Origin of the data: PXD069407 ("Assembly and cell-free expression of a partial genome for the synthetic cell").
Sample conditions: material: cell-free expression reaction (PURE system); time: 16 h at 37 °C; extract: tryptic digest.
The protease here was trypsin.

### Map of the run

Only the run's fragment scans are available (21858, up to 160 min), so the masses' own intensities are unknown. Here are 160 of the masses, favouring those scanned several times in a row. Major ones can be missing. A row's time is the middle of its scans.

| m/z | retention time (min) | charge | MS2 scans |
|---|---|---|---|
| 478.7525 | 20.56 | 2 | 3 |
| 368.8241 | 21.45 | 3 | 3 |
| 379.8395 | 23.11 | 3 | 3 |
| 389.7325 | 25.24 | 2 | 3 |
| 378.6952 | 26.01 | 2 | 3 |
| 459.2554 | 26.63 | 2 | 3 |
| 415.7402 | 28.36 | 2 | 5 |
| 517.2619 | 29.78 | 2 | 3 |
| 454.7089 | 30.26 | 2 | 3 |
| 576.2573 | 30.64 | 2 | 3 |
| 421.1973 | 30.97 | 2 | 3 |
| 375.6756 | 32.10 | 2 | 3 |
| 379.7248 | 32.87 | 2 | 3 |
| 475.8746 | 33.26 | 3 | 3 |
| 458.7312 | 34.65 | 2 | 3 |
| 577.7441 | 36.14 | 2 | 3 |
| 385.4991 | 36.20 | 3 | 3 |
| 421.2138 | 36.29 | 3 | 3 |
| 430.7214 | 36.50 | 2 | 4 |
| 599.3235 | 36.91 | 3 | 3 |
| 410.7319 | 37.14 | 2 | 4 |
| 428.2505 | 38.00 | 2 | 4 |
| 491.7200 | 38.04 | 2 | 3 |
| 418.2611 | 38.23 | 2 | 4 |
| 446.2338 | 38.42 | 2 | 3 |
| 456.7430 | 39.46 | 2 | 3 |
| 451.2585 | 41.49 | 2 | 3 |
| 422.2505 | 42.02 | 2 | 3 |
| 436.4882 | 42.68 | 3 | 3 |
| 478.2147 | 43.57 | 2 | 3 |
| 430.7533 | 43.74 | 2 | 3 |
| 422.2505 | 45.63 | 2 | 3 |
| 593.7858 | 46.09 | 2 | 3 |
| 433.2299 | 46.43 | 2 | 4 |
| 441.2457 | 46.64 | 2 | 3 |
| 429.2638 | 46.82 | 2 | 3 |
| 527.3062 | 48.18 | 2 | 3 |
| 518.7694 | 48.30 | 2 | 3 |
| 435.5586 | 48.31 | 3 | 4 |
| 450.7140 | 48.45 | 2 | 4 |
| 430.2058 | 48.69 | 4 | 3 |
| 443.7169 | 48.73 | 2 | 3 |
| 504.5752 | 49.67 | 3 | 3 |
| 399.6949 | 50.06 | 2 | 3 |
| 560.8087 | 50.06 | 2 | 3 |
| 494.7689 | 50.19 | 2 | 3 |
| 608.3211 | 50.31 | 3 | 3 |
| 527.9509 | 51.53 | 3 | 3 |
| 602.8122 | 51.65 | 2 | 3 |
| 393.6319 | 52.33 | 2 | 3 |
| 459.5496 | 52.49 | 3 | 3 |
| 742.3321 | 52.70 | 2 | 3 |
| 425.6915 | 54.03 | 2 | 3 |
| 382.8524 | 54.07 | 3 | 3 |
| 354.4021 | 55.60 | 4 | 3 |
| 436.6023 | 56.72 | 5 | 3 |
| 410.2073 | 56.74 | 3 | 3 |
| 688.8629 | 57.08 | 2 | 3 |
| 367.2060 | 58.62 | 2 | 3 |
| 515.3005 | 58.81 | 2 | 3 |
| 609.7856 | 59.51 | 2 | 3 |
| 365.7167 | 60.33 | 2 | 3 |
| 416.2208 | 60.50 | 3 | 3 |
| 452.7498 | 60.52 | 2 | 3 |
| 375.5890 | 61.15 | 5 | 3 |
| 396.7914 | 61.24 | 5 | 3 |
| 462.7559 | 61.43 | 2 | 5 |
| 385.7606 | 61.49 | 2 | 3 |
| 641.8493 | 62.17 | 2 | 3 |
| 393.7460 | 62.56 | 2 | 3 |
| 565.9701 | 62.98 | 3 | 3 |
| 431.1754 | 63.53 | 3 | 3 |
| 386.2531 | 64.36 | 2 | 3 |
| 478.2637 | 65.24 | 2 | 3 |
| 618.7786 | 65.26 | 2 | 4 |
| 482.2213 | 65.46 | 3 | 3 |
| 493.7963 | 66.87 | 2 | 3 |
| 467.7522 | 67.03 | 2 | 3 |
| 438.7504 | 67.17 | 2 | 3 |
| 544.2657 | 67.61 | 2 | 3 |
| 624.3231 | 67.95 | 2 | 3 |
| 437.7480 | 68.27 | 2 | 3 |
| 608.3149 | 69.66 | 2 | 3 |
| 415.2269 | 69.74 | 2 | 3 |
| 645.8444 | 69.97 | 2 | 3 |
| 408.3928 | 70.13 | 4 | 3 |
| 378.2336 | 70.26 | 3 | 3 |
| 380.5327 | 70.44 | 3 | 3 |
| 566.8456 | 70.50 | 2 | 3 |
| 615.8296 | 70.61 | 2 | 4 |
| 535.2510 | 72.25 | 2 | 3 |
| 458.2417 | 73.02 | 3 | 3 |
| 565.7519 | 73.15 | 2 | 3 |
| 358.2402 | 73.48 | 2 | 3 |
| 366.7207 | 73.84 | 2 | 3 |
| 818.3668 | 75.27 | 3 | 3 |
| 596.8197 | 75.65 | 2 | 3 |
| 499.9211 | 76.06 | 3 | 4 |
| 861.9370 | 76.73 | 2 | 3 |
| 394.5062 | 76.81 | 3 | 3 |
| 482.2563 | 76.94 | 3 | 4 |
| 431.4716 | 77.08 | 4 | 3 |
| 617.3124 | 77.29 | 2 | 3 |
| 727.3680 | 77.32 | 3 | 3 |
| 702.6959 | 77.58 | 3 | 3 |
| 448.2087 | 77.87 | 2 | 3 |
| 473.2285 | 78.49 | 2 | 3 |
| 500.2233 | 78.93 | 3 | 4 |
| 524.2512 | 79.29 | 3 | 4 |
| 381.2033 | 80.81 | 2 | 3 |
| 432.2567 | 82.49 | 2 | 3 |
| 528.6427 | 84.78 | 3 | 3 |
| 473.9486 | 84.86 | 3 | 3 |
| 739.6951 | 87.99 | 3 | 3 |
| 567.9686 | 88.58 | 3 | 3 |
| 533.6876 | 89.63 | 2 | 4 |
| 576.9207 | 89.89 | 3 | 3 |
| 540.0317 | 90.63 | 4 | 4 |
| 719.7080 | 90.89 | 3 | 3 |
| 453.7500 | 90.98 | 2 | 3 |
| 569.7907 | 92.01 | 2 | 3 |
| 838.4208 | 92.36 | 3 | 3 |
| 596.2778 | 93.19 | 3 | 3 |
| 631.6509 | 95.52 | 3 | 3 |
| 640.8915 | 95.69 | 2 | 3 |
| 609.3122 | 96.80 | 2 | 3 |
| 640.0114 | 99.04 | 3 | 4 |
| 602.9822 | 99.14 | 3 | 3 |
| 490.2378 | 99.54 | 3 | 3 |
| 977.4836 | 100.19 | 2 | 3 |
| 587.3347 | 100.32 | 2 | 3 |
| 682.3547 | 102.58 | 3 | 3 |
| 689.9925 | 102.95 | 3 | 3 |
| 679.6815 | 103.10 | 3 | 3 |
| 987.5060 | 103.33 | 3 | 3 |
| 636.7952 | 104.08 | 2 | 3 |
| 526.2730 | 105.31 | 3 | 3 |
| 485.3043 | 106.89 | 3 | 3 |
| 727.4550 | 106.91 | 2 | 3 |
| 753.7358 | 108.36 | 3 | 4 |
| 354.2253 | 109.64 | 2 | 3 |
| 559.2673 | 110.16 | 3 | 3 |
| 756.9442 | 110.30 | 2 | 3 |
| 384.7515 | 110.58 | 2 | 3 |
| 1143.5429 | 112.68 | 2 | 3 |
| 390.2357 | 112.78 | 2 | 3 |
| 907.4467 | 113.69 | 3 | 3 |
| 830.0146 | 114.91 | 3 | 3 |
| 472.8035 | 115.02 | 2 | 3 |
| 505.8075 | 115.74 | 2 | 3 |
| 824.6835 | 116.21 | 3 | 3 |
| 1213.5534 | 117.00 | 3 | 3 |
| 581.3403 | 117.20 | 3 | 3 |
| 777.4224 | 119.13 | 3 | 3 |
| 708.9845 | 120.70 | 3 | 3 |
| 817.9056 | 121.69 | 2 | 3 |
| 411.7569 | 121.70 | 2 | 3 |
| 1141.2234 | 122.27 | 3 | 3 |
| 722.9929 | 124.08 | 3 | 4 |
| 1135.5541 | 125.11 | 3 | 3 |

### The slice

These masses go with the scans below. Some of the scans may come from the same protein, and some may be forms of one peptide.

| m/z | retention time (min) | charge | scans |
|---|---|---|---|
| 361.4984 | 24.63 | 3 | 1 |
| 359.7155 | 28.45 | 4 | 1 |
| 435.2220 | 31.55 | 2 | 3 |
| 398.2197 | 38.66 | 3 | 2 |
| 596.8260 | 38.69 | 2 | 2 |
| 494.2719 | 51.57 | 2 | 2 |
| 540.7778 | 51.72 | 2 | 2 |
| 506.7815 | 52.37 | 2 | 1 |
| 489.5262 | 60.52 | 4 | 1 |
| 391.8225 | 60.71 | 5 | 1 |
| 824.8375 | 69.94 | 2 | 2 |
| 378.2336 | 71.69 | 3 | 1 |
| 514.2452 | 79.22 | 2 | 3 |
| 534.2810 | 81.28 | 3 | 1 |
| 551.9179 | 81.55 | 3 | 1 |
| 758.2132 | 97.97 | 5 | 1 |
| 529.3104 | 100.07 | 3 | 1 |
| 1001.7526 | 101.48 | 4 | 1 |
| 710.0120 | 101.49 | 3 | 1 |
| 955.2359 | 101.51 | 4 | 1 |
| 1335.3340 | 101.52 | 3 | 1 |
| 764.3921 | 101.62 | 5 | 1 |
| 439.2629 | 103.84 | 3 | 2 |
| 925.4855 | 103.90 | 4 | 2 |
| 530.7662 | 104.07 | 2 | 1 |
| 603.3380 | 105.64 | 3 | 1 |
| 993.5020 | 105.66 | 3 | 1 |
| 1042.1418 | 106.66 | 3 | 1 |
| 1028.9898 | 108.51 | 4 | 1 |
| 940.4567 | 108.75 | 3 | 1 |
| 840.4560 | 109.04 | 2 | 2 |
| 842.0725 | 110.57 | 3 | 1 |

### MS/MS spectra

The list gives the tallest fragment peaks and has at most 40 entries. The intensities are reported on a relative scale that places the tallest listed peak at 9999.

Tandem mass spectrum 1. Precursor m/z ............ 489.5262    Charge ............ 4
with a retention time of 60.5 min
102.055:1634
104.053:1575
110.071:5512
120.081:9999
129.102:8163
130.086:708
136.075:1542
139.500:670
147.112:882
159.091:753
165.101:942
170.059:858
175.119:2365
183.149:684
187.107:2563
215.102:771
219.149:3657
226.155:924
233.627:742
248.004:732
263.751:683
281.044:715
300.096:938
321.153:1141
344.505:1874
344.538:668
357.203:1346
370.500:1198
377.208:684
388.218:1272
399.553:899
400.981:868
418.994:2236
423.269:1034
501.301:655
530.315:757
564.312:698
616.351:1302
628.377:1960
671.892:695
Explained peaks: Imm-F 120.081, Imm-H 110.071, a(2) 219.149, y(1) 175.119, y(11)^2 628.377, y(7)^2 423.269, y(9)^2 530.315, y(12)^2 671.892
Top candidate: VFQTHSPVVDSISVKRR - 90%
From: Large ribosomal subunit protein bL19 (rplS, P0A7K8, Escherichia coli)

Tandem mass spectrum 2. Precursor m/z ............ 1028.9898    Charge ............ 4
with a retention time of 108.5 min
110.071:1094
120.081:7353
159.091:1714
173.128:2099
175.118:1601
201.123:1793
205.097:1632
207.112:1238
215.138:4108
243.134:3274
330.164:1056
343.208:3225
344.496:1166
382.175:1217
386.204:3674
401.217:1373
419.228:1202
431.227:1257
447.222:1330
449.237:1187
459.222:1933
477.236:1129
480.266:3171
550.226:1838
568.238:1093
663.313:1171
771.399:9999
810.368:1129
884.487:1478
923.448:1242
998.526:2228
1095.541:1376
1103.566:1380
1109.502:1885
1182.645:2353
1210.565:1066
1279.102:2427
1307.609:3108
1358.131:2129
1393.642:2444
Explained peaks: y(7) 771.399, Imm-F 120.081, a(2) 215.138, y(7)^2 386.204, b(2) 243.134, y(3) 343.208, y(4) 480.266, y(23)^2 1307.609, y(25)^2 1393.642, y(22)^2 1279.102, y(11) 1182.645, y(9) 998.526, y(24)^2 1358.131, int(TV-CO) 173.128, b(4)-H2O 459.222, y(19)^2 1109.502, int(TV) 201.123, int(FG) 205.097, y(1) 175.118, y(8) 884.487, int(FGEL) 447.222, b(8) 923.448, int(SFF) 382.175, int(LGFT) 419.228, a(4) 449.237, b(6)-H2O 663.313, b(4) 477.236, b(7) 810.368, Imm-H 110.071, b(11)-H2O 1210.565, b(3) 330.164
Top candidate: IESFFGELGFTVATGPEIEDDYHNFDALNIPGHHPAR - 90%
From: Phenylalanine--tRNA ligase alpha subunit (pheS, P08312, Escherichia coli)

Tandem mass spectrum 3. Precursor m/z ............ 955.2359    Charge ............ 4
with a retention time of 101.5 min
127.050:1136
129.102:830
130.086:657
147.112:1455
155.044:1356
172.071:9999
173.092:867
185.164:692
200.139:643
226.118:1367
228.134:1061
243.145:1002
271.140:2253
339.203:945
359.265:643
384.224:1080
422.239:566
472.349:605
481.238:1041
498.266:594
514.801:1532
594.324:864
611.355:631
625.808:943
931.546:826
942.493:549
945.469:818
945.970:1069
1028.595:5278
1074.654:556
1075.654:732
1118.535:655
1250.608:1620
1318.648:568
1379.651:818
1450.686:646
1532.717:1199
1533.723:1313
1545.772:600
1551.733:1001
Explained peaks: b(2) 172.071, y(9) 1028.595, b(3) 271.140, y(10) 1250.608, y(9)^2 514.801, y(1) 147.112, int(PAG) 226.118, b(2)-NH3 155.044, y(13)-H2O 1533.723, b(4) 384.224, y(17)^2 isotope 945.970, int(IN) 228.134, b(5)-NH3 481.238, a(3) 243.145, y(13) 1551.733, int(QLP) 339.203, y(10)^2 625.808, int(TA) 173.092, b(6)-NH3 594.324, y(1)-H2O 129.102, y(8) 931.546, y(17)^2 945.469, y(11) 1379.651, y(1)-NH3 130.086, y(12) 1450.686, y(3) 359.265, int(IN-CO) 200.139, b(6) 611.355, y(4) 472.349, b(5) 498.266
Top candidate: GNVINLSLGFSHPVDHQLPAGITAEC[Cysteinyl]PTQTEIVLK - 40%
From: Large ribosomal subunit protein uL6 (rplF, P0AG57, Escherichia coli), if the peptide is right

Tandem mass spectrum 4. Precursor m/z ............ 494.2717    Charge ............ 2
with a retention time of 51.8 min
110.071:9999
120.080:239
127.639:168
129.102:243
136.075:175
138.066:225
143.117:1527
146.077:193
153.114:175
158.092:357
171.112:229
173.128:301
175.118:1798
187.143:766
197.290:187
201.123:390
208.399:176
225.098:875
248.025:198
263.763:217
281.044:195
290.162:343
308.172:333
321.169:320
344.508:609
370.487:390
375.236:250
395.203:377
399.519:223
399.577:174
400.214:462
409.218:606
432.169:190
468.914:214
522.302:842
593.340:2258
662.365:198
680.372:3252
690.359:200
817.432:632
Explained peaks: Imm-H 110.071, y(6) 680.372, y(5) 593.340, y(1) 175.118, a(2) 143.117, int(HS) 225.098, y(4) 522.302, y(7) 817.432, y(7)^2 409.218, y(7)-H2O^2 400.214, int(TV) 201.123, b(4) 395.203, y(1)-NH3 158.092, b(3)-H2O 290.162, b(3) 308.172, int(TV-CO) 173.128, y(3) 375.236, Imm-F 120.080, b(2) 171.112, y(6)-H2O 662.365
Top candidate: GLHSAFTVR - 99%
From: Large ribosomal subunit protein bL19 (rplS, P0A7K8, Escherichia coli)

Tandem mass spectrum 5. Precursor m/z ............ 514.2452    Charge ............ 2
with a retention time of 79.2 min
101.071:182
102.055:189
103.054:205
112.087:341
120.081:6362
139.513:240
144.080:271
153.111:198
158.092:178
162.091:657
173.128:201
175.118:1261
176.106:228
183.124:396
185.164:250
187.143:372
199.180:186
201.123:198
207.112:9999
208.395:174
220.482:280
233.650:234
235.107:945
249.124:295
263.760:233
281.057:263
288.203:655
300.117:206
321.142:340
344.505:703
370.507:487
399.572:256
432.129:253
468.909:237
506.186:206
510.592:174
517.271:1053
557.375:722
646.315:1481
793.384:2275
Explained peaks: a(2) 207.112, Imm-F 120.081, y(6) 793.384, y(5) 646.315, y(1) 175.118, y(4) 517.271, b(2) 235.107, y(2) 288.203, Imm-R-NH3 112.087, int(FEND) 506.186, Imm-E 102.055, y(1)-NH3 158.092
Top candidate: SFFENDLR - 99%
From: Phenylalanine--tRNA ligase alpha subunit (pheS, P08312, Escherichia coli)

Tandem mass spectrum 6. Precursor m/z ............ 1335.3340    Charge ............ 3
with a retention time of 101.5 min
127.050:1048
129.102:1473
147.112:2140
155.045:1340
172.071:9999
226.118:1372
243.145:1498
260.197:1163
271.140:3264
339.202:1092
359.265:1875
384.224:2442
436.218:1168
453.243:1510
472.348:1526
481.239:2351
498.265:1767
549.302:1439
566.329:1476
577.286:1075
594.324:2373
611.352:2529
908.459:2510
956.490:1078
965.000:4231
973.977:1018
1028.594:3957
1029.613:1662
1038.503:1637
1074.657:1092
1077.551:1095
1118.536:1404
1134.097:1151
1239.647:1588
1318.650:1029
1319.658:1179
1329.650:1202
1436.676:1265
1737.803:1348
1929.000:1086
Explained peaks: b(2) 172.071, b(18)^2 965.000, y(9) 1028.594, b(3) 271.140, b(6) 611.352, b(17)^2 908.459, b(4) 384.224, b(6)-NH3 594.324, b(5)-NH3 481.239, y(1) 147.112, y(3) 359.265, b(5) 498.265, y(17)^2 1038.503, b(12) 1239.647, y(4) 472.348, a(3) 243.145, y(1)-H2O 129.102, int(PAG) 226.118, y(13) 1737.803, b(2)-NH3 155.045, y(10) 1436.676, precursor-NH3^3 1329.650, y(2) 260.197, b(22)^2 1134.097, b(21)^2 1077.551, int(QLP) 339.202, b(18) 1929.000, b(18)-NH3^2 956.490
Top candidate: GNVINLSLGFSHPVDHQLPAGITAEC[Glutathione]PTQTEIVLK - 40%
From: Large ribosomal subunit protein uL6 (rplF, P0AG57, Escherichia coli), if the peptide is right

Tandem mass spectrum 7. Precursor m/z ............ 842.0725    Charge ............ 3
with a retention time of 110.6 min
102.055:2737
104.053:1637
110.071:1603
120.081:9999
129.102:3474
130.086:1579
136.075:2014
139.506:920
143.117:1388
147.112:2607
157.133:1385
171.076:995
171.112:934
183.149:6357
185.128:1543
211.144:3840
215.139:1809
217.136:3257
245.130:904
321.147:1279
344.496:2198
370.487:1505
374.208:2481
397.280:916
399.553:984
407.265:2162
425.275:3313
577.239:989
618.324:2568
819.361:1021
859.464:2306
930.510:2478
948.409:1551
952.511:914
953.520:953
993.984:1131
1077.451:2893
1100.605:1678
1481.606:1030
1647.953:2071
Explained peaks: Imm-F 120.081, y(1)-H2O 129.102, b(8) 1077.451, Imm-E 102.055, y(1) 147.112, y(5) 618.324, y(8) 930.510, y(7) 859.464, Imm-Y 136.075, y(10) 1100.605, Imm-H 110.071, y(1)-NH3 130.086, b(7) 948.409, int(LA) 185.128, int(GL-CO) 143.117, int(LA-CO) 157.133, b(12) 1481.606, b(6) 819.361, b(4) 577.239, int(GL) 171.112
Top candidate: HEYFIEEEFEAGLALQGWEVK - 99%
From: SsrA-binding protein (smpB, P0A834, Escherichia coli)

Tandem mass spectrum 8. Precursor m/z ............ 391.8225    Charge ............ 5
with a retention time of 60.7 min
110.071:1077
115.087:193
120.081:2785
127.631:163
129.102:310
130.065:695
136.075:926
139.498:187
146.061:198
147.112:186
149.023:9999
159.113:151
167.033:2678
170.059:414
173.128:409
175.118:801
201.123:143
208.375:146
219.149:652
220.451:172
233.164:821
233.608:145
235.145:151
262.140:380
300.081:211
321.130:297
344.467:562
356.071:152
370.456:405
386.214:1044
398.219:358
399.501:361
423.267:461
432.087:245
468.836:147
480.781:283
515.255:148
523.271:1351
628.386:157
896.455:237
Explained peaks: Imm-F 120.081, Imm-H 110.071, y(1) 175.118, a(2) 219.149, y(7)^2 423.267, y(8)^2 480.781, b(8) 896.455
Top candidate: VFQTHSPVVDSISVKRR - 90%
From: Large ribosomal subunit protein bL19 (rplS, P0A7K8, Escherichia coli)

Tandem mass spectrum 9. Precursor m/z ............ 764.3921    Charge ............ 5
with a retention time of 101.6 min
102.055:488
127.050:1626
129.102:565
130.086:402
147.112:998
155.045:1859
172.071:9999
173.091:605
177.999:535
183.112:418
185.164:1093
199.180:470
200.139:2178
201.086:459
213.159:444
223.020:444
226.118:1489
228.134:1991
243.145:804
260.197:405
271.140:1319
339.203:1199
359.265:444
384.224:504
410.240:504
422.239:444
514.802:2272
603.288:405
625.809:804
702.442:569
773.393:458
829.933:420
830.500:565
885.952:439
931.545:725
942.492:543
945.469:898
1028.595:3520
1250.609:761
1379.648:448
Explained peaks: b(2) 172.071, y(9) 1028.595, y(9)^2 514.802, int(IN-CO) 200.139, int(IN) 228.134, b(2)-NH3 155.045, int(PAG) 226.118, b(3) 271.140, int(QLP) 339.203, int(VI-CO) 185.164, y(1) 147.112, y(17)^2 945.469, a(3) 243.145, y(10)^2 625.809, y(10) 1250.609, y(8) 931.545, int(TA) 173.091, y(6) 702.442, y(1)-H2O 129.102, y(7) 830.500, b(4) 384.224, int(QLPA) 410.240, Imm-E 102.055, int(AE) 201.086, y(11) 1379.648, y(3) 359.265, int(VI) 213.159, y(2) 260.197, y(1)-NH3 130.086
Top candidate: GNVINLSLGFSHPVDHQLPAGITAEC[Cysteinyl]PTQTEIVLK - 40%
From: Large ribosomal subunit protein uL6 (rplF, P0AG57, Escherichia coli), if the peptide is right

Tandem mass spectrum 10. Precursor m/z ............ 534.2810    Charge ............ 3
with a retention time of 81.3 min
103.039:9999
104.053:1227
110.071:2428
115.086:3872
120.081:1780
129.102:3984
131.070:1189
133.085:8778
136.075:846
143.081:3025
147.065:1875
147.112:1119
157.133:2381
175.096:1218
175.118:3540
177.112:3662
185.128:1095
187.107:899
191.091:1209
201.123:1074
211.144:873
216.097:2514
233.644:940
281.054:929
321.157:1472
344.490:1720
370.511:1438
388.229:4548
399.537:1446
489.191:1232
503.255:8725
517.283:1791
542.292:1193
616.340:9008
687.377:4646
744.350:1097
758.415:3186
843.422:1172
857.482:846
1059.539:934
Explained peaks: y(5) 616.340, y(4) 503.255, y(6) 687.377, y(3) 388.229, a(2) 115.086, y(1) 175.118, y(7) 758.415, b(2) 143.081, int(SQ) 216.097, int(AI-CO) 157.133, b(6) 542.292, b(9) 843.422, b(8) 744.350, int(AI) 185.128, int(IS) 201.123, y(10) 1059.539, y(8) 857.482
Top candidate: AAISQASDVAALDNVR - 99%
From: Phenylalanine--tRNA ligase alpha subunit (pheS, P08312, Escherichia coli)

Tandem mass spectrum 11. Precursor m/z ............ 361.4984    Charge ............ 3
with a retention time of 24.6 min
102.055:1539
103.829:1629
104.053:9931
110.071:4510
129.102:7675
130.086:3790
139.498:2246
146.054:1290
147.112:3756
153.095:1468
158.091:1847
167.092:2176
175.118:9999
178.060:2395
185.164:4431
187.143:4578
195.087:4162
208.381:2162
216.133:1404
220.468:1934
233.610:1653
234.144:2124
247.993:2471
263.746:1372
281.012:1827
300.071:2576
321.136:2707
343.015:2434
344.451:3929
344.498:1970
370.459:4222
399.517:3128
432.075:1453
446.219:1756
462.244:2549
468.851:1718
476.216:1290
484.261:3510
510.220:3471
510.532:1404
Explained peaks: no assignments
Top candidate: none found

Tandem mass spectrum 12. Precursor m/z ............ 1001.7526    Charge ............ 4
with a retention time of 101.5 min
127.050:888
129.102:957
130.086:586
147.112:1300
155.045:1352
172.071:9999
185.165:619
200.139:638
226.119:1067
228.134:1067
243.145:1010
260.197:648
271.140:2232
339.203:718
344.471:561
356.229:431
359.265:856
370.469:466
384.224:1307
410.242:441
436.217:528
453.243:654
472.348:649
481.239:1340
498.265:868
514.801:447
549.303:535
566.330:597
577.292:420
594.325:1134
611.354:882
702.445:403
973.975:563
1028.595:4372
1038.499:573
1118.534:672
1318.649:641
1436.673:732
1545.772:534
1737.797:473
Explained peaks: b(2) 172.071, y(9) 1028.595, b(3) 271.140, b(2)-NH3 155.045, b(5)-NH3 481.239, b(4) 384.224, y(1) 147.112, b(6)-NH3 594.325, int(PAG) 226.119, int(IN) 228.134, a(3) 243.145, y(1)-H2O 129.102, b(6) 611.354, b(5) 498.265, y(3) 359.265, y(10) 1436.673, int(QLP) 339.203, y(4) 472.348, y(2) 260.197, int(IN-CO) 200.139, y(1)-NH3 130.086, y(17)^2 1038.499, y(13) 1737.797, y(9)^2 514.801, int(QLPA) 410.242, a(4) 356.229
Top candidate: GNVINLSLGFSHPVDHQLPAGITAEC[Glutathione]PTQTEIVLK - 40%
From: Large ribosomal subunit protein uL6 (rplF, P0AG57, Escherichia coli), if the peptide is right

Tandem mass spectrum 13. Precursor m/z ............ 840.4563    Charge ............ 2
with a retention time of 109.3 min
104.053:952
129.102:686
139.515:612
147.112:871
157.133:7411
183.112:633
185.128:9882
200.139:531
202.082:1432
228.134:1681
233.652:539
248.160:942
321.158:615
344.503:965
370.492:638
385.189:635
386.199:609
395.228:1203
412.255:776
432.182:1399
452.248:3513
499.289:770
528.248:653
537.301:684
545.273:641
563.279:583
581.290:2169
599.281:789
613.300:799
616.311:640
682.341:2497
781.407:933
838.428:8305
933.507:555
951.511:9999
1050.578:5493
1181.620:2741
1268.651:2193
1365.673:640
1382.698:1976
Explained peaks: y(9) 951.511, b(2) 185.128, y(8) 838.428, a(2) 157.133, y(10) 1050.578, y(4) 452.248, y(11) 1181.620, y(6) 682.341, y(12) 1268.651, y(5) 581.290, y(13) 1382.698, int(LN) 228.134, int(NS) 202.082, y(3) 395.228, Imm-M 104.053, y(2) 248.160, y(7) 781.407, y(1) 147.112, b(6)-NH3 613.300, b(4) 412.255, b(5) 499.289, y(1)-H2O 129.102, y(13)-NH3 1365.673, y(5)-H2O 563.279, y(9)-H2O 933.507, int(LN-CO) 200.139
Top candidate: ALLNSMVIGVTEGFTK - 99%
From: Large ribosomal subunit protein uL6 (rplF, P0AG57, Escherichia coli)

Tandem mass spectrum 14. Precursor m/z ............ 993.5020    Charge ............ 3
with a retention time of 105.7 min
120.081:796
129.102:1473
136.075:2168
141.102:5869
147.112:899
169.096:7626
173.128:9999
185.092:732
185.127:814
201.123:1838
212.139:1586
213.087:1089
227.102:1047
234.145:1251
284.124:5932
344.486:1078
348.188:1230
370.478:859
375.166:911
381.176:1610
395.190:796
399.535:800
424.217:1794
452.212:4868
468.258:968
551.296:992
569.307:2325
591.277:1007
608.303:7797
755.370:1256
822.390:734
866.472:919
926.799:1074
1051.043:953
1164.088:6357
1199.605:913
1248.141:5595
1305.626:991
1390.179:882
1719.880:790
Explained peaks: a(2) 173.128, y(5) 608.303, int(PA) 169.096, y(20)^2 1164.088, int(PAD) 284.124, int(PA-CO) 141.102, y(22)^2 1248.141, int(PADPA) 452.212, Imm-Y 136.075, b(2) 201.123, int(PADP) 381.176, y(1)-H2O 129.102, y(6) 755.370, y(2) 234.145, y(3) 348.188, int(DP) 213.087, y(25)^3 926.799, int(PE) 227.102, y(5)-NH3 591.277, y(18)^2 1051.043, y(21)^2 1199.605, int(PYN) 375.166, y(1) 147.112, Imm-F 120.081, int(PAPE) 395.190, int(DP-CO) 185.092
Top candidate: SIPADPAPELGLDTSRPIMYVFPYNSK - 40%

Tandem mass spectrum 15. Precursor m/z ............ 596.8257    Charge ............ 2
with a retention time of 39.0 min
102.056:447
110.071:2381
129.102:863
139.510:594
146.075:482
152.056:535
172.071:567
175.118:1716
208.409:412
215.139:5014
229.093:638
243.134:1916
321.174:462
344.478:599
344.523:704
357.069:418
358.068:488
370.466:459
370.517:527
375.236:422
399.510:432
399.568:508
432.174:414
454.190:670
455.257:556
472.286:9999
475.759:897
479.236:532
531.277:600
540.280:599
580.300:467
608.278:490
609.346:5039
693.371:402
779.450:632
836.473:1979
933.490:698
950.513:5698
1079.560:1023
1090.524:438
Explained peaks: y(4) 472.286, y(9) 950.513, y(5) 609.346, a(2) 215.139, Imm-H 110.071, y(8) 836.473, b(2) 243.134, y(1) 175.118, y(10) 1079.560, y(9)^2 475.759, y(9)-NH3 933.490, b(5)-NH3 454.190, int(NGG) 229.093, y(7) 779.450, y(10)-H2O^2 531.277, y(10)^2 540.280, int(NG) 172.071, y(4)-NH3 455.257, Imm-E 102.056, y(3) 375.236
Top candidate: IENGGLHPVTR - 99%
From: Phenylalanine--tRNA ligase alpha subunit (pheS, P08312, Escherichia coli)

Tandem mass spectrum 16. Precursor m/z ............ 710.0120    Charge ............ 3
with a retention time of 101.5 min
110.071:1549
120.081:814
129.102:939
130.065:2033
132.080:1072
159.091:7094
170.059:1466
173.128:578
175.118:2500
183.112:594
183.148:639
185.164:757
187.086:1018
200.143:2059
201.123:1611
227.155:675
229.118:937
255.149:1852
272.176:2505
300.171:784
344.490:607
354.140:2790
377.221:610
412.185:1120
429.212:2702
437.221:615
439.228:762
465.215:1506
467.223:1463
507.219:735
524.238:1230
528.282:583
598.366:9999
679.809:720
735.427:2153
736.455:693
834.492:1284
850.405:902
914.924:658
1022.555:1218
Explained peaks: y(5) 598.366, Imm-W 159.091, b(3) 429.212, a(2) 272.176, y(1) 175.118, y(6) 735.427, int(EV-CO) 201.123, Imm-H 110.071, y(7) 834.492, y(9) 1022.555, int(EV) 229.118, y(13)^2 850.405, b(2) 300.171, y(14)^2 914.924, b(4) 528.282
Top candidate: WLEVLGC[Glutathione]GMVHPNVLR - 85%
From: Phenylalanine--tRNA ligase alpha subunit (pheS, P08312, Escherichia coli)

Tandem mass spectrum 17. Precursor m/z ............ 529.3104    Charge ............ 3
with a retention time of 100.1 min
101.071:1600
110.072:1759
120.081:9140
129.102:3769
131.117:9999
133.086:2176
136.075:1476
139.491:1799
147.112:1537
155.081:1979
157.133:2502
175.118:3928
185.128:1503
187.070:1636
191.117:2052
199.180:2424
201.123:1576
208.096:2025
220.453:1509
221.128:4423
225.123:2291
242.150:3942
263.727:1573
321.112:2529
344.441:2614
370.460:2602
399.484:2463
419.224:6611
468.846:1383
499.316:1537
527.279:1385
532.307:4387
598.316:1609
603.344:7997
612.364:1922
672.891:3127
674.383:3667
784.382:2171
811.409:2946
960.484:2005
Explained peaks: Imm-F 120.081, b(2) 242.150, y(1) 175.118, y(12)^2 672.891, b(2)-NH3 225.123, y(5)-NH3 612.364, Imm-Q 101.071, y(9)^2 499.316
Top candidate: LQAFEGVVIAIRNR - 60%
From: Large ribosomal subunit protein bL19 (rplS, P0A7K8, Escherichia coli), if the peptide is right

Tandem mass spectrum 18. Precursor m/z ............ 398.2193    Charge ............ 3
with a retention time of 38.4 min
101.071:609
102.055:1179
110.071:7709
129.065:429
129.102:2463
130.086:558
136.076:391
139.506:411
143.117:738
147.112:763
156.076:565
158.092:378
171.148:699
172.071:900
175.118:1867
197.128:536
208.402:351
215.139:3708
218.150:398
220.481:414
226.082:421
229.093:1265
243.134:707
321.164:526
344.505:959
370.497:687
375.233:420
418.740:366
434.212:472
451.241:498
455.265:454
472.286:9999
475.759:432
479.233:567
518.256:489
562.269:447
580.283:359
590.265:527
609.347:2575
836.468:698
The same neutral mass as scan 15, in a different charge state. Shared peaks include that scan's b(2), y(1), y(3), y(4), y(5), y(8) and y(9)^2.
Explained peaks: y(4) 472.286, Imm-H 110.071, a(2) 215.139, y(5) 609.347, y(1) 175.118, int(NGG) 229.093, Imm-E 102.055, int(NG) 172.071, b(2) 243.134, y(8) 836.468, int(PV) 197.128, y(4)-NH3 455.265, y(9)^2 475.759, y(3) 375.233, y(1)-NH3 158.092, y(8)^2 418.740
Top candidate: IENGGLHPVTR - 99%
From: Phenylalanine--tRNA ligase alpha subunit (pheS, P08312, Escherichia coli)

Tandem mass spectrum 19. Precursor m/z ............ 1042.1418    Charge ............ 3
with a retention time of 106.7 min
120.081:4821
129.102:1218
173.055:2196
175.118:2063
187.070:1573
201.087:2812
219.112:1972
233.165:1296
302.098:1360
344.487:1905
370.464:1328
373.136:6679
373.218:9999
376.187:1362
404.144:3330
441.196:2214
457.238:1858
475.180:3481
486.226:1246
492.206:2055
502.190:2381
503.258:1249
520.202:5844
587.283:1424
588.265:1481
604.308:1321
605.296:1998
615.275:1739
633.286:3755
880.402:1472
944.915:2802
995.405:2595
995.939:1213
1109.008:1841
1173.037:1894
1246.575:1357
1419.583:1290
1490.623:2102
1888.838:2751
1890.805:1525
Explained peaks: y(3) 373.218, b(4) 373.136, b(5) 520.202, Imm-F 120.081, b(6) 633.286, int(EA) 201.087, y(15)^2 944.915, y(15) 1888.838, y(6) 995.405, b(5)-H2O 502.190, b(2) 173.055, y(11) 1490.623, y(1) 175.118, a(5) 492.206, int(AF) 219.112, y(20)^2 1173.037, y(18)^2 1109.008, b(6)-H2O 615.275, int(GE) 187.070, b(3) 302.098, y(21)^2 1246.575, y(10) 1419.583
Top candidate: DGEAFLFGANITPMAVASTHVVC[Glutathione]DPTR - 85%
From: SsrA-binding protein (smpB, P0A834, Escherichia coli)

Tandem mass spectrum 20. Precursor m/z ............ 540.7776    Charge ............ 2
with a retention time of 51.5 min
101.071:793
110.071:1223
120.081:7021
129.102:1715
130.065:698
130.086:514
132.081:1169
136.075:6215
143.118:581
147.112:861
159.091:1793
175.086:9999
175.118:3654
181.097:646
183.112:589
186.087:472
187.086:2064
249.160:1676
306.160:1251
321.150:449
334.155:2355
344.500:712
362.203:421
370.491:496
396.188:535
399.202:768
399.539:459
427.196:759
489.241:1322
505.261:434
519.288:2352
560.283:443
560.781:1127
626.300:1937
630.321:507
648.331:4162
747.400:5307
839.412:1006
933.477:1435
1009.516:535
Explained peaks: Imm-F 120.081, y(6) 747.400, y(5) 648.331, y(1) 175.118, b(2) 334.155, y(4) 519.288, Imm-W 159.091, y(7) 933.477, a(2) 306.160, y(5)-H2O 630.321
Top candidate: FWVESEKR - 99%
From: Large ribosomal subunit protein bL28 (rpmB, P0A7M4, Escherichia coli)

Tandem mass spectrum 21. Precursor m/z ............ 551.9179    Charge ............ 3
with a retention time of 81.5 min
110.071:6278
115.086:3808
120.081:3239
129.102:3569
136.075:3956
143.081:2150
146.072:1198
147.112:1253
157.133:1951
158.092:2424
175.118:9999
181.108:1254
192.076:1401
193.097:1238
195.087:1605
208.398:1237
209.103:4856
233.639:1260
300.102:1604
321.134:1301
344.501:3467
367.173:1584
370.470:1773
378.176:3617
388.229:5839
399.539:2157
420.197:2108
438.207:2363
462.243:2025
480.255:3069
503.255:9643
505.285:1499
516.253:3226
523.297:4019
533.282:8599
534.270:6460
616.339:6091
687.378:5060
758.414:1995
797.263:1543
Relative to scan 10, the neutral mass is about 52.91 Da heavier. Shared peaks include scan 10's b(2), y(1), y(3), y(4), y(5), y(6) and y(7). Moved by the same mass: scan 10's b(8) to 797.263.
Explained peaks: y(1) 175.118, y(4) 503.255, y(5) 616.339, y(3) 388.229, y(6) 687.378, a(2) 115.086, y(1)-NH3 158.092, b(2) 143.081, y(7) 758.414, b(8) 797.263
Top candidate: AAISQASDVAALDNVR plus an iron(III) ion in place of three protons (+52.911 Da), site not determined - 90%
From: Phenylalanine--tRNA ligase alpha subunit (pheS, P08312, Escherichia coli)

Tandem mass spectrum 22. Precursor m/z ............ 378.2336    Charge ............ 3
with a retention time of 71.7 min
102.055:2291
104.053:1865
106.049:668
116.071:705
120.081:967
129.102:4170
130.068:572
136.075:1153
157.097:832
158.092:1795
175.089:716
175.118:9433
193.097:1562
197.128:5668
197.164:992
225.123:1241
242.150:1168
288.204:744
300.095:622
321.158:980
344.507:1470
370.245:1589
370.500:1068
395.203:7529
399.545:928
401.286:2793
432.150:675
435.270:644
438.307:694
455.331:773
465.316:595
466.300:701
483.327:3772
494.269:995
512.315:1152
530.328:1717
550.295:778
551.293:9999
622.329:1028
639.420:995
Explained peaks: y(5) 551.293, y(1) 175.118, y(3) 395.203, int(VG-CO) 129.102, b(4) 483.327, y(1)-NH3 158.092, b(3) 370.245, int(LQ) 242.150, Imm-Y 136.075, y(4) 494.269, b(6) 639.420, y(2)-NH3 321.158, int(VG) 157.097, a(4) 455.331, b(4)-NH3 466.300, b(4)-H2O 465.316
Top candidate: KLQLVGVGYR - 99%
From: Large ribosomal subunit protein uL6 (rplF, P0AG57, Escherichia coli)

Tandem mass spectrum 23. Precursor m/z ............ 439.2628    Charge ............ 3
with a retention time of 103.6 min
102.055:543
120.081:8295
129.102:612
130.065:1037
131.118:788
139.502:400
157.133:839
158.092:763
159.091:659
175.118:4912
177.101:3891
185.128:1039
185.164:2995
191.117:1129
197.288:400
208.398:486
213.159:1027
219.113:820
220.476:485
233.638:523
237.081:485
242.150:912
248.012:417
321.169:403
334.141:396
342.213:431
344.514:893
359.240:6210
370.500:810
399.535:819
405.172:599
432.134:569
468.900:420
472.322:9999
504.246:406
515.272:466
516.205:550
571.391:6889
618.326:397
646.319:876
Explained peaks: y(4) 472.322, Imm-F 120.081, y(5) 571.391, y(3) 359.240, y(1) 175.118, int(VI-CO) 185.164, int(AF-CO) 191.117, int(IA) 185.128, int(VI) 213.159, b(2) 242.150, b(6) 646.319, int(IA-CO) 157.133, int(AF) 219.113, y(1)-NH3 158.092, Imm-E 102.055, y(3)-NH3 342.213, a(6) 618.326, int(FEG) 334.141
Top candidate: LQAFEGVVIAIR - 99%
From: Large ribosomal subunit protein bL19 (rplS, P0A7K8, Escherichia coli)

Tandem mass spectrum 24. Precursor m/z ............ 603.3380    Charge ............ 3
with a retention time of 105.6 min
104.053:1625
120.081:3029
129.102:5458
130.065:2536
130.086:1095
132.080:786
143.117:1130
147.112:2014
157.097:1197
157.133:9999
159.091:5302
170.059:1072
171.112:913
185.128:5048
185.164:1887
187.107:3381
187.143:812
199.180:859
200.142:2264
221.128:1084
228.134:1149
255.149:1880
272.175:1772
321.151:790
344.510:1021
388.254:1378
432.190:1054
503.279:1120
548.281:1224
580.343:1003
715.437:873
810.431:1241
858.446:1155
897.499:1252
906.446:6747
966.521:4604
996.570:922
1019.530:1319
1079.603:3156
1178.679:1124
Relative to scan 13, this peptide measures about 128.09 Da heavier. Shared peaks include scan 13's b(2) and y(1). Moved by the same mass: scan 13's y(4) to 580.343 (y(5) here), y(6) to 810.431 (y(7) here), y(8) to 966.521 (y(9) here), y(9) to 1079.603 (y(10) here), y(10) to 1178.679 (y(11) here).
Explained peaks: a(2) 157.133, y(1)-H2O 129.102, b(2) 185.128, y(9) 966.521, y(10) 1079.603, Imm-F 120.081, y(1) 147.112, Imm-M 104.053, y(7) 810.431, y(11) 1178.679, y(1)-NH3 130.086, int(NSMV) 432.190, y(5) 580.343
Top candidate: ALLNSMVIGVTEGFTKK - 90%
From: Large ribosomal subunit protein uL6 (rplF, P0AG57, Escherichia coli)
Apparently also in the isolation window: GVVVAIDKDVVLVDAGLK [z=3] - b(2) 157.097, y(4) 388.254, y(5) 503.279, b(9) 897.499, b(10) 996.570

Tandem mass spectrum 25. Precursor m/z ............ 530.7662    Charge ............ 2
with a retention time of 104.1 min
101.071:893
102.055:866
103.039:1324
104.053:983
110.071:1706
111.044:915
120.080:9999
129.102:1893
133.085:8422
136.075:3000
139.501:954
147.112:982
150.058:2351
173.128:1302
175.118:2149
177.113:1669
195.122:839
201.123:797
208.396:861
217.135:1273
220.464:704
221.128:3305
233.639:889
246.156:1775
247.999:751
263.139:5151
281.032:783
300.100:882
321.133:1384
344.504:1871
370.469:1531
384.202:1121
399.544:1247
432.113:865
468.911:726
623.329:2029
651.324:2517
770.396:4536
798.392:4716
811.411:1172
Explained peaks: no assignments
Top candidate: no peptide assigned

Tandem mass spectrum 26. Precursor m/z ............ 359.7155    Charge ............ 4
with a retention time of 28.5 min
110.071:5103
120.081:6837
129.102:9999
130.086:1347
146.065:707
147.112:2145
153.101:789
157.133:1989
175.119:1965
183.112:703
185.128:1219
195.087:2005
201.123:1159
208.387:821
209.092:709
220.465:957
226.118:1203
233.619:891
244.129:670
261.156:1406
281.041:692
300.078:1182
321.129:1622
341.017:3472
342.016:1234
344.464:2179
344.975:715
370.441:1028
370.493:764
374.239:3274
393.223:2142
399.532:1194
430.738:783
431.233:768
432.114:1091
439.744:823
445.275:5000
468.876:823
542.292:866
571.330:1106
Explained peaks: y(1)-H2O 129.102, Imm-H 110.071, y(4) 445.275, y(3) 374.239, y(1) 147.112, y(2) 261.156, y(1)-NH3 130.086, b(9)^2 439.744, b(9)-H2O^2 430.738, b(9)-NH3^2 431.233, b(2)-NH3 183.112, y(2)-NH3 244.129
Top candidate: KAHKPGSATIALNK - 90%
From: SsrA-binding protein (smpB, P0A834, Escherichia coli)

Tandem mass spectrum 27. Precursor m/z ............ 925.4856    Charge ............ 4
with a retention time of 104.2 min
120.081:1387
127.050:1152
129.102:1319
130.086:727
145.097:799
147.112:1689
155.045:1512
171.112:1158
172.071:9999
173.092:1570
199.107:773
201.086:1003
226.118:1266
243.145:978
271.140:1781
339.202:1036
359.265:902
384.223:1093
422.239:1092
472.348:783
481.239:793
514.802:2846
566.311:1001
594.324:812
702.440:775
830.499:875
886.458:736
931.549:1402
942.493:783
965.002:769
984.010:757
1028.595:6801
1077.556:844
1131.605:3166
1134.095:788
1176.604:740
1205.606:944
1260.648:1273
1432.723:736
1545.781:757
Explained peaks: b(2) 172.071, y(9) 1028.595, y(10) 1131.605, y(9)^2 514.802, b(3) 271.140, y(1) 147.112, int(TA) 173.092, b(2)-NH3 155.045, y(8) 931.549, Imm-F 120.081, y(1)-H2O 129.102, y(11) 1260.648, int(PAG) 226.118, int(LG) 171.112, b(4) 384.223, int(QLP) 339.202, int(AE) 201.086, y(10)^2 566.311, a(3) 243.145, y(3) 359.265, y(7) 830.499, b(21)^2 1077.556, b(6)-NH3 594.324, int(TA-CO) 145.097, b(5)-NH3 481.239, b(22)^2 1134.095, y(4) 472.348, y(6) 702.440, int(PT) 199.107, b(18)^2 965.002, y(13) 1432.723, y(1)-NH3 130.086
Top candidate: GNVINLSLGFSHPVDHQLPAGITAECPTQTEIVLK - 90%
From: Large ribosomal subunit protein uL6 (rplF, P0AG57, Escherichia coli)

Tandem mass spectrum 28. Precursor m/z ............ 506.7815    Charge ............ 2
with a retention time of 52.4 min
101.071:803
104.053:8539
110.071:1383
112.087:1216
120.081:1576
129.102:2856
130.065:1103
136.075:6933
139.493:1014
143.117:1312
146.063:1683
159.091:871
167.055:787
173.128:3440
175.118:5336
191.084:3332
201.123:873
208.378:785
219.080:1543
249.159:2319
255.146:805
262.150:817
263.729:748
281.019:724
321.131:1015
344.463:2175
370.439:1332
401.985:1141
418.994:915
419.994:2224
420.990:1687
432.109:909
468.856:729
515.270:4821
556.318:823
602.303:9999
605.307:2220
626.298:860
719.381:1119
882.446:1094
Explained peaks: Imm-Y 136.075, y(1) 175.118, a(2) 249.159, Imm-R-NH3 112.087, y(5)-NH3 719.381, y(6)-NH3 882.446, y(4)-NH3 556.318
Top candidate: LYYLRER - 60%
From: Large ribosomal subunit protein bL19 (rplS, P0A7K8, Escherichia coli), if the peptide is right

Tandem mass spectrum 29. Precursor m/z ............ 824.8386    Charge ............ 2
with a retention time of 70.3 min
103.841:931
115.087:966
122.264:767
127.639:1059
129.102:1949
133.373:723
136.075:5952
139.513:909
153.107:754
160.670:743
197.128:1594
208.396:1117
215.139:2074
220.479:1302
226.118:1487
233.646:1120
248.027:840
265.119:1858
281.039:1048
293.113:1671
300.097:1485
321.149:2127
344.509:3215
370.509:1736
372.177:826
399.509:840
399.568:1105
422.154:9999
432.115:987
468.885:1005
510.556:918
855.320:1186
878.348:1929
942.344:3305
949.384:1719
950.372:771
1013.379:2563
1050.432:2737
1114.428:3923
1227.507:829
Explained peaks: no assignments
Top candidate: not identified

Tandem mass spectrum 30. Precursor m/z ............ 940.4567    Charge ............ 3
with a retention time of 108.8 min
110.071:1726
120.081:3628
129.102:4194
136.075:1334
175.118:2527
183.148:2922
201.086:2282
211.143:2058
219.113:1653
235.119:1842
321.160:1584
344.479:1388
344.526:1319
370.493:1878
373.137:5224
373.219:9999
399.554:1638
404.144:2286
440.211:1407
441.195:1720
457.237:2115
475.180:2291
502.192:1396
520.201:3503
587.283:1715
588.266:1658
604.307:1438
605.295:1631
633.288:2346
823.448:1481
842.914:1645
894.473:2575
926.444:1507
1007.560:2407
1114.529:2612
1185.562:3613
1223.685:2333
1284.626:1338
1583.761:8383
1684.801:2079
Relative to scan 19, this peptide measures about 305.06 Da lighter. Recurring here: that scan's b(4), b(5), b(6), y(1) and y(3). Moved by the same mass: scan 19's y(10) to 1114.529, y(11) to 1185.562, y(15) to 1583.761.
Explained peaks: y(3) 373.219, y(15) 1583.761, b(4) 373.137, Imm-F 120.081, y(11) 1185.562, b(5) 520.201, y(10) 1114.529, y(1) 175.118, b(6) 633.288, int(EA) 201.086, y(16) 1684.801, Imm-H 110.071, int(AF) 219.113, y(16)^2 842.914, y(8) 926.444, b(5)-H2O 502.192, y(12) 1284.626
Top candidate: DGEAFLFGANITPMAVASTHVVCDPTR - 90%
From: SsrA-binding protein (smpB, P0A834, Escherichia coli)

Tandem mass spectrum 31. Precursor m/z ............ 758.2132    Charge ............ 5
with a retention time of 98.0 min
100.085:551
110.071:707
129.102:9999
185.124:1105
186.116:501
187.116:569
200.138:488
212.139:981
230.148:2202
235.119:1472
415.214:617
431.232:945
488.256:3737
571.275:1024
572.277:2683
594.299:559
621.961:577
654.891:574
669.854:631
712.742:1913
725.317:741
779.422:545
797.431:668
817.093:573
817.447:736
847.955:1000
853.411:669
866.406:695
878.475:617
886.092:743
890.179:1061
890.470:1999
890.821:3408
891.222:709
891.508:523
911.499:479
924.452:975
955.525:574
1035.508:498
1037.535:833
Explained peaks: b(2) 230.148, y(17)^2 847.955, b(2)-H2O 212.139, y(5) 431.232, Imm-H 110.071, y(16)^2 797.431, y(13)^2 669.854, y(6) 594.299, b(23)^3 779.422
Top candidate: TKPHVNVGTIGHVDHGKTTLTAAITTELAKTYGGAAR - 40%

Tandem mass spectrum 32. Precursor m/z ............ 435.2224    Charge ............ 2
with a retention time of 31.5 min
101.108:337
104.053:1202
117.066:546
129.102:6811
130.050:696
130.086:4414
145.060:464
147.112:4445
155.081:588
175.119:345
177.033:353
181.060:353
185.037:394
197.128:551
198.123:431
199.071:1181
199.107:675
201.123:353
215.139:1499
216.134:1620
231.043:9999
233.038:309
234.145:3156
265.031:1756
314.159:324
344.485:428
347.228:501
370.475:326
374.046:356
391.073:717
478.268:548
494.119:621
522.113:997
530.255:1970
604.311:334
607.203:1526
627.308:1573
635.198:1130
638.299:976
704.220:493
Explained peaks: y(4) 530.255, y(5) 627.308, a(2) 215.139, y(1) 175.119, y(5)^2 314.159
Top candidate: ELPPEER - 45%
From: Phenylalanine--tRNA ligase alpha subunit (pheS, P08312, Escherichia coli), if the peptide is right

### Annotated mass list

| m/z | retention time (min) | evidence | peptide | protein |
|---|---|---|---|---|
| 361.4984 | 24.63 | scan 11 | unknown | - |
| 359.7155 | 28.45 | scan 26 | KAHKPGSATIALNK | smpB |
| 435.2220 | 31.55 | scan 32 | ELPPEER (only a guess) | pheS, if the peptide is right |
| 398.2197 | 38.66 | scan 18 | IENGGLHPVTR | pheS |
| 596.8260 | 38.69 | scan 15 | IENGGLHPVTR | pheS |
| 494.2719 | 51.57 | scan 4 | GLHSAFTVR | rplS |
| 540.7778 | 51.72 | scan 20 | FWVESEKR | rpmB |
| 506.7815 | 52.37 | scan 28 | LYYLRER (uncertain) | rplS, if the peptide is right |
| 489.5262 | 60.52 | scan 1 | VFQTHSPVVDSISVKRR | rplS |
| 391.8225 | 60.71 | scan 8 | VFQTHSPVVDSISVKRR | rplS |
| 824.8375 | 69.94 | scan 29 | unknown | - |
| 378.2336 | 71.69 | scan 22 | KLQLVGVGYR | rplF |
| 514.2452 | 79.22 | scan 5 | SFFENDLR | pheS |
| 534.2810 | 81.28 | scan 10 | AAISQASDVAALDNVR | pheS |
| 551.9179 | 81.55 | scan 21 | AAISQASDVAALDNVR, carrying an iron(III) ion in place of three protons (+52.911 Da) at an undetermined site | pheS |
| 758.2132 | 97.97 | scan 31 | TKPHVNVGTIGHVDHGKTTLTAAITTELAKTYGGAAR (only a guess) | - |
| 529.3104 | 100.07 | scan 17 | LQAFEGVVIAIRNR (uncertain) | rplS, if the peptide is right |
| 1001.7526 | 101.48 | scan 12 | GNVINLSLGFSHPVDHQLPAGITAEC[Glutathione]PTQTEIVLK (only a guess) | rplF, if the peptide is right |
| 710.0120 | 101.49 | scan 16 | WLEVLGC[Glutathione]GMVHPNVLR | pheS |
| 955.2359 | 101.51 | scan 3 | GNVINLSLGFSHPVDHQLPAGITAEC[Cysteinyl]PTQTEIVLK (only a guess) | rplF, if the peptide is right |
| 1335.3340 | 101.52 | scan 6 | GNVINLSLGFSHPVDHQLPAGITAEC[Glutathione]PTQTEIVLK (only a guess) | rplF, if the peptide is right |
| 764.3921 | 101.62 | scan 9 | GNVINLSLGFSHPVDHQLPAGITAEC[Cysteinyl]PTQTEIVLK (only a guess) | rplF, if the peptide is right |
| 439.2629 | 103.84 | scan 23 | LQAFEGVVIAIR | rplS |
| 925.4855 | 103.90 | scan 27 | GNVINLSLGFSHPVDHQLPAGITAECPTQTEIVLK | rplF |
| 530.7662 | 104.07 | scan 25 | unknown | - |
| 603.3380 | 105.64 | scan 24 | ALLNSMVIGVTEGFTKK | rplF |
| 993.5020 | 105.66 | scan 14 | SIPADPAPELGLDTSRPIMYVFPYNSK (only a guess) | - |
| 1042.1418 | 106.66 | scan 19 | DGEAFLFGANITPMAVASTHVVC[Glutathione]DPTR | smpB |
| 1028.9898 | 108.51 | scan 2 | IESFFGELGFTVATGPEIEDDYHNFDALNIPGHHPAR | pheS |
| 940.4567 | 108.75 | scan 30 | DGEAFLFGANITPMAVASTHVVCDPTR | smpB |
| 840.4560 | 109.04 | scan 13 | ALLNSMVIGVTEGFTK | rplF |
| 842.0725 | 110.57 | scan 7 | HEYFIEEEFEAGLALQGWEVK | smpB |

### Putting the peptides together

- Scans 1, 4, 8 and 23: 3 peptides of Large ribosomal subunit protein bL19 (rplS, P0A7K8, Escherichia coli). These scans cover residues 40-51, 54-62 and 73-89 of its 115 residues. Scans 17 and 28 may belong here too.
- Scans 2, 5, 10, 15, 16, 18 and 21: 5 peptides of Phenylalanine--tRNA ligase alpha subunit (pheS, P08312, Escherichia coli). These scans cover residues 13-28, 101-111, 116-152, 266-281 and 314-321 of its 327 residues. Scan 32 may belong here too.
- Scans 7, 19, 26 and 30: 3 peptides of SsrA-binding protein (smpB, P0A834, Escherichia coli). These scans cover residues 5-18, 22-42 and 60-86 of its 160 residues.
- Scans 13, 22, 24 and 27: 4 peptides of Large ribosomal subunit protein uL6 (rplF, P0AG57, Escherichia coli). These scans cover residues 70-95 and 100-134 of its 177 residues. Scans 3, 6, 9 and 12 may belong here too.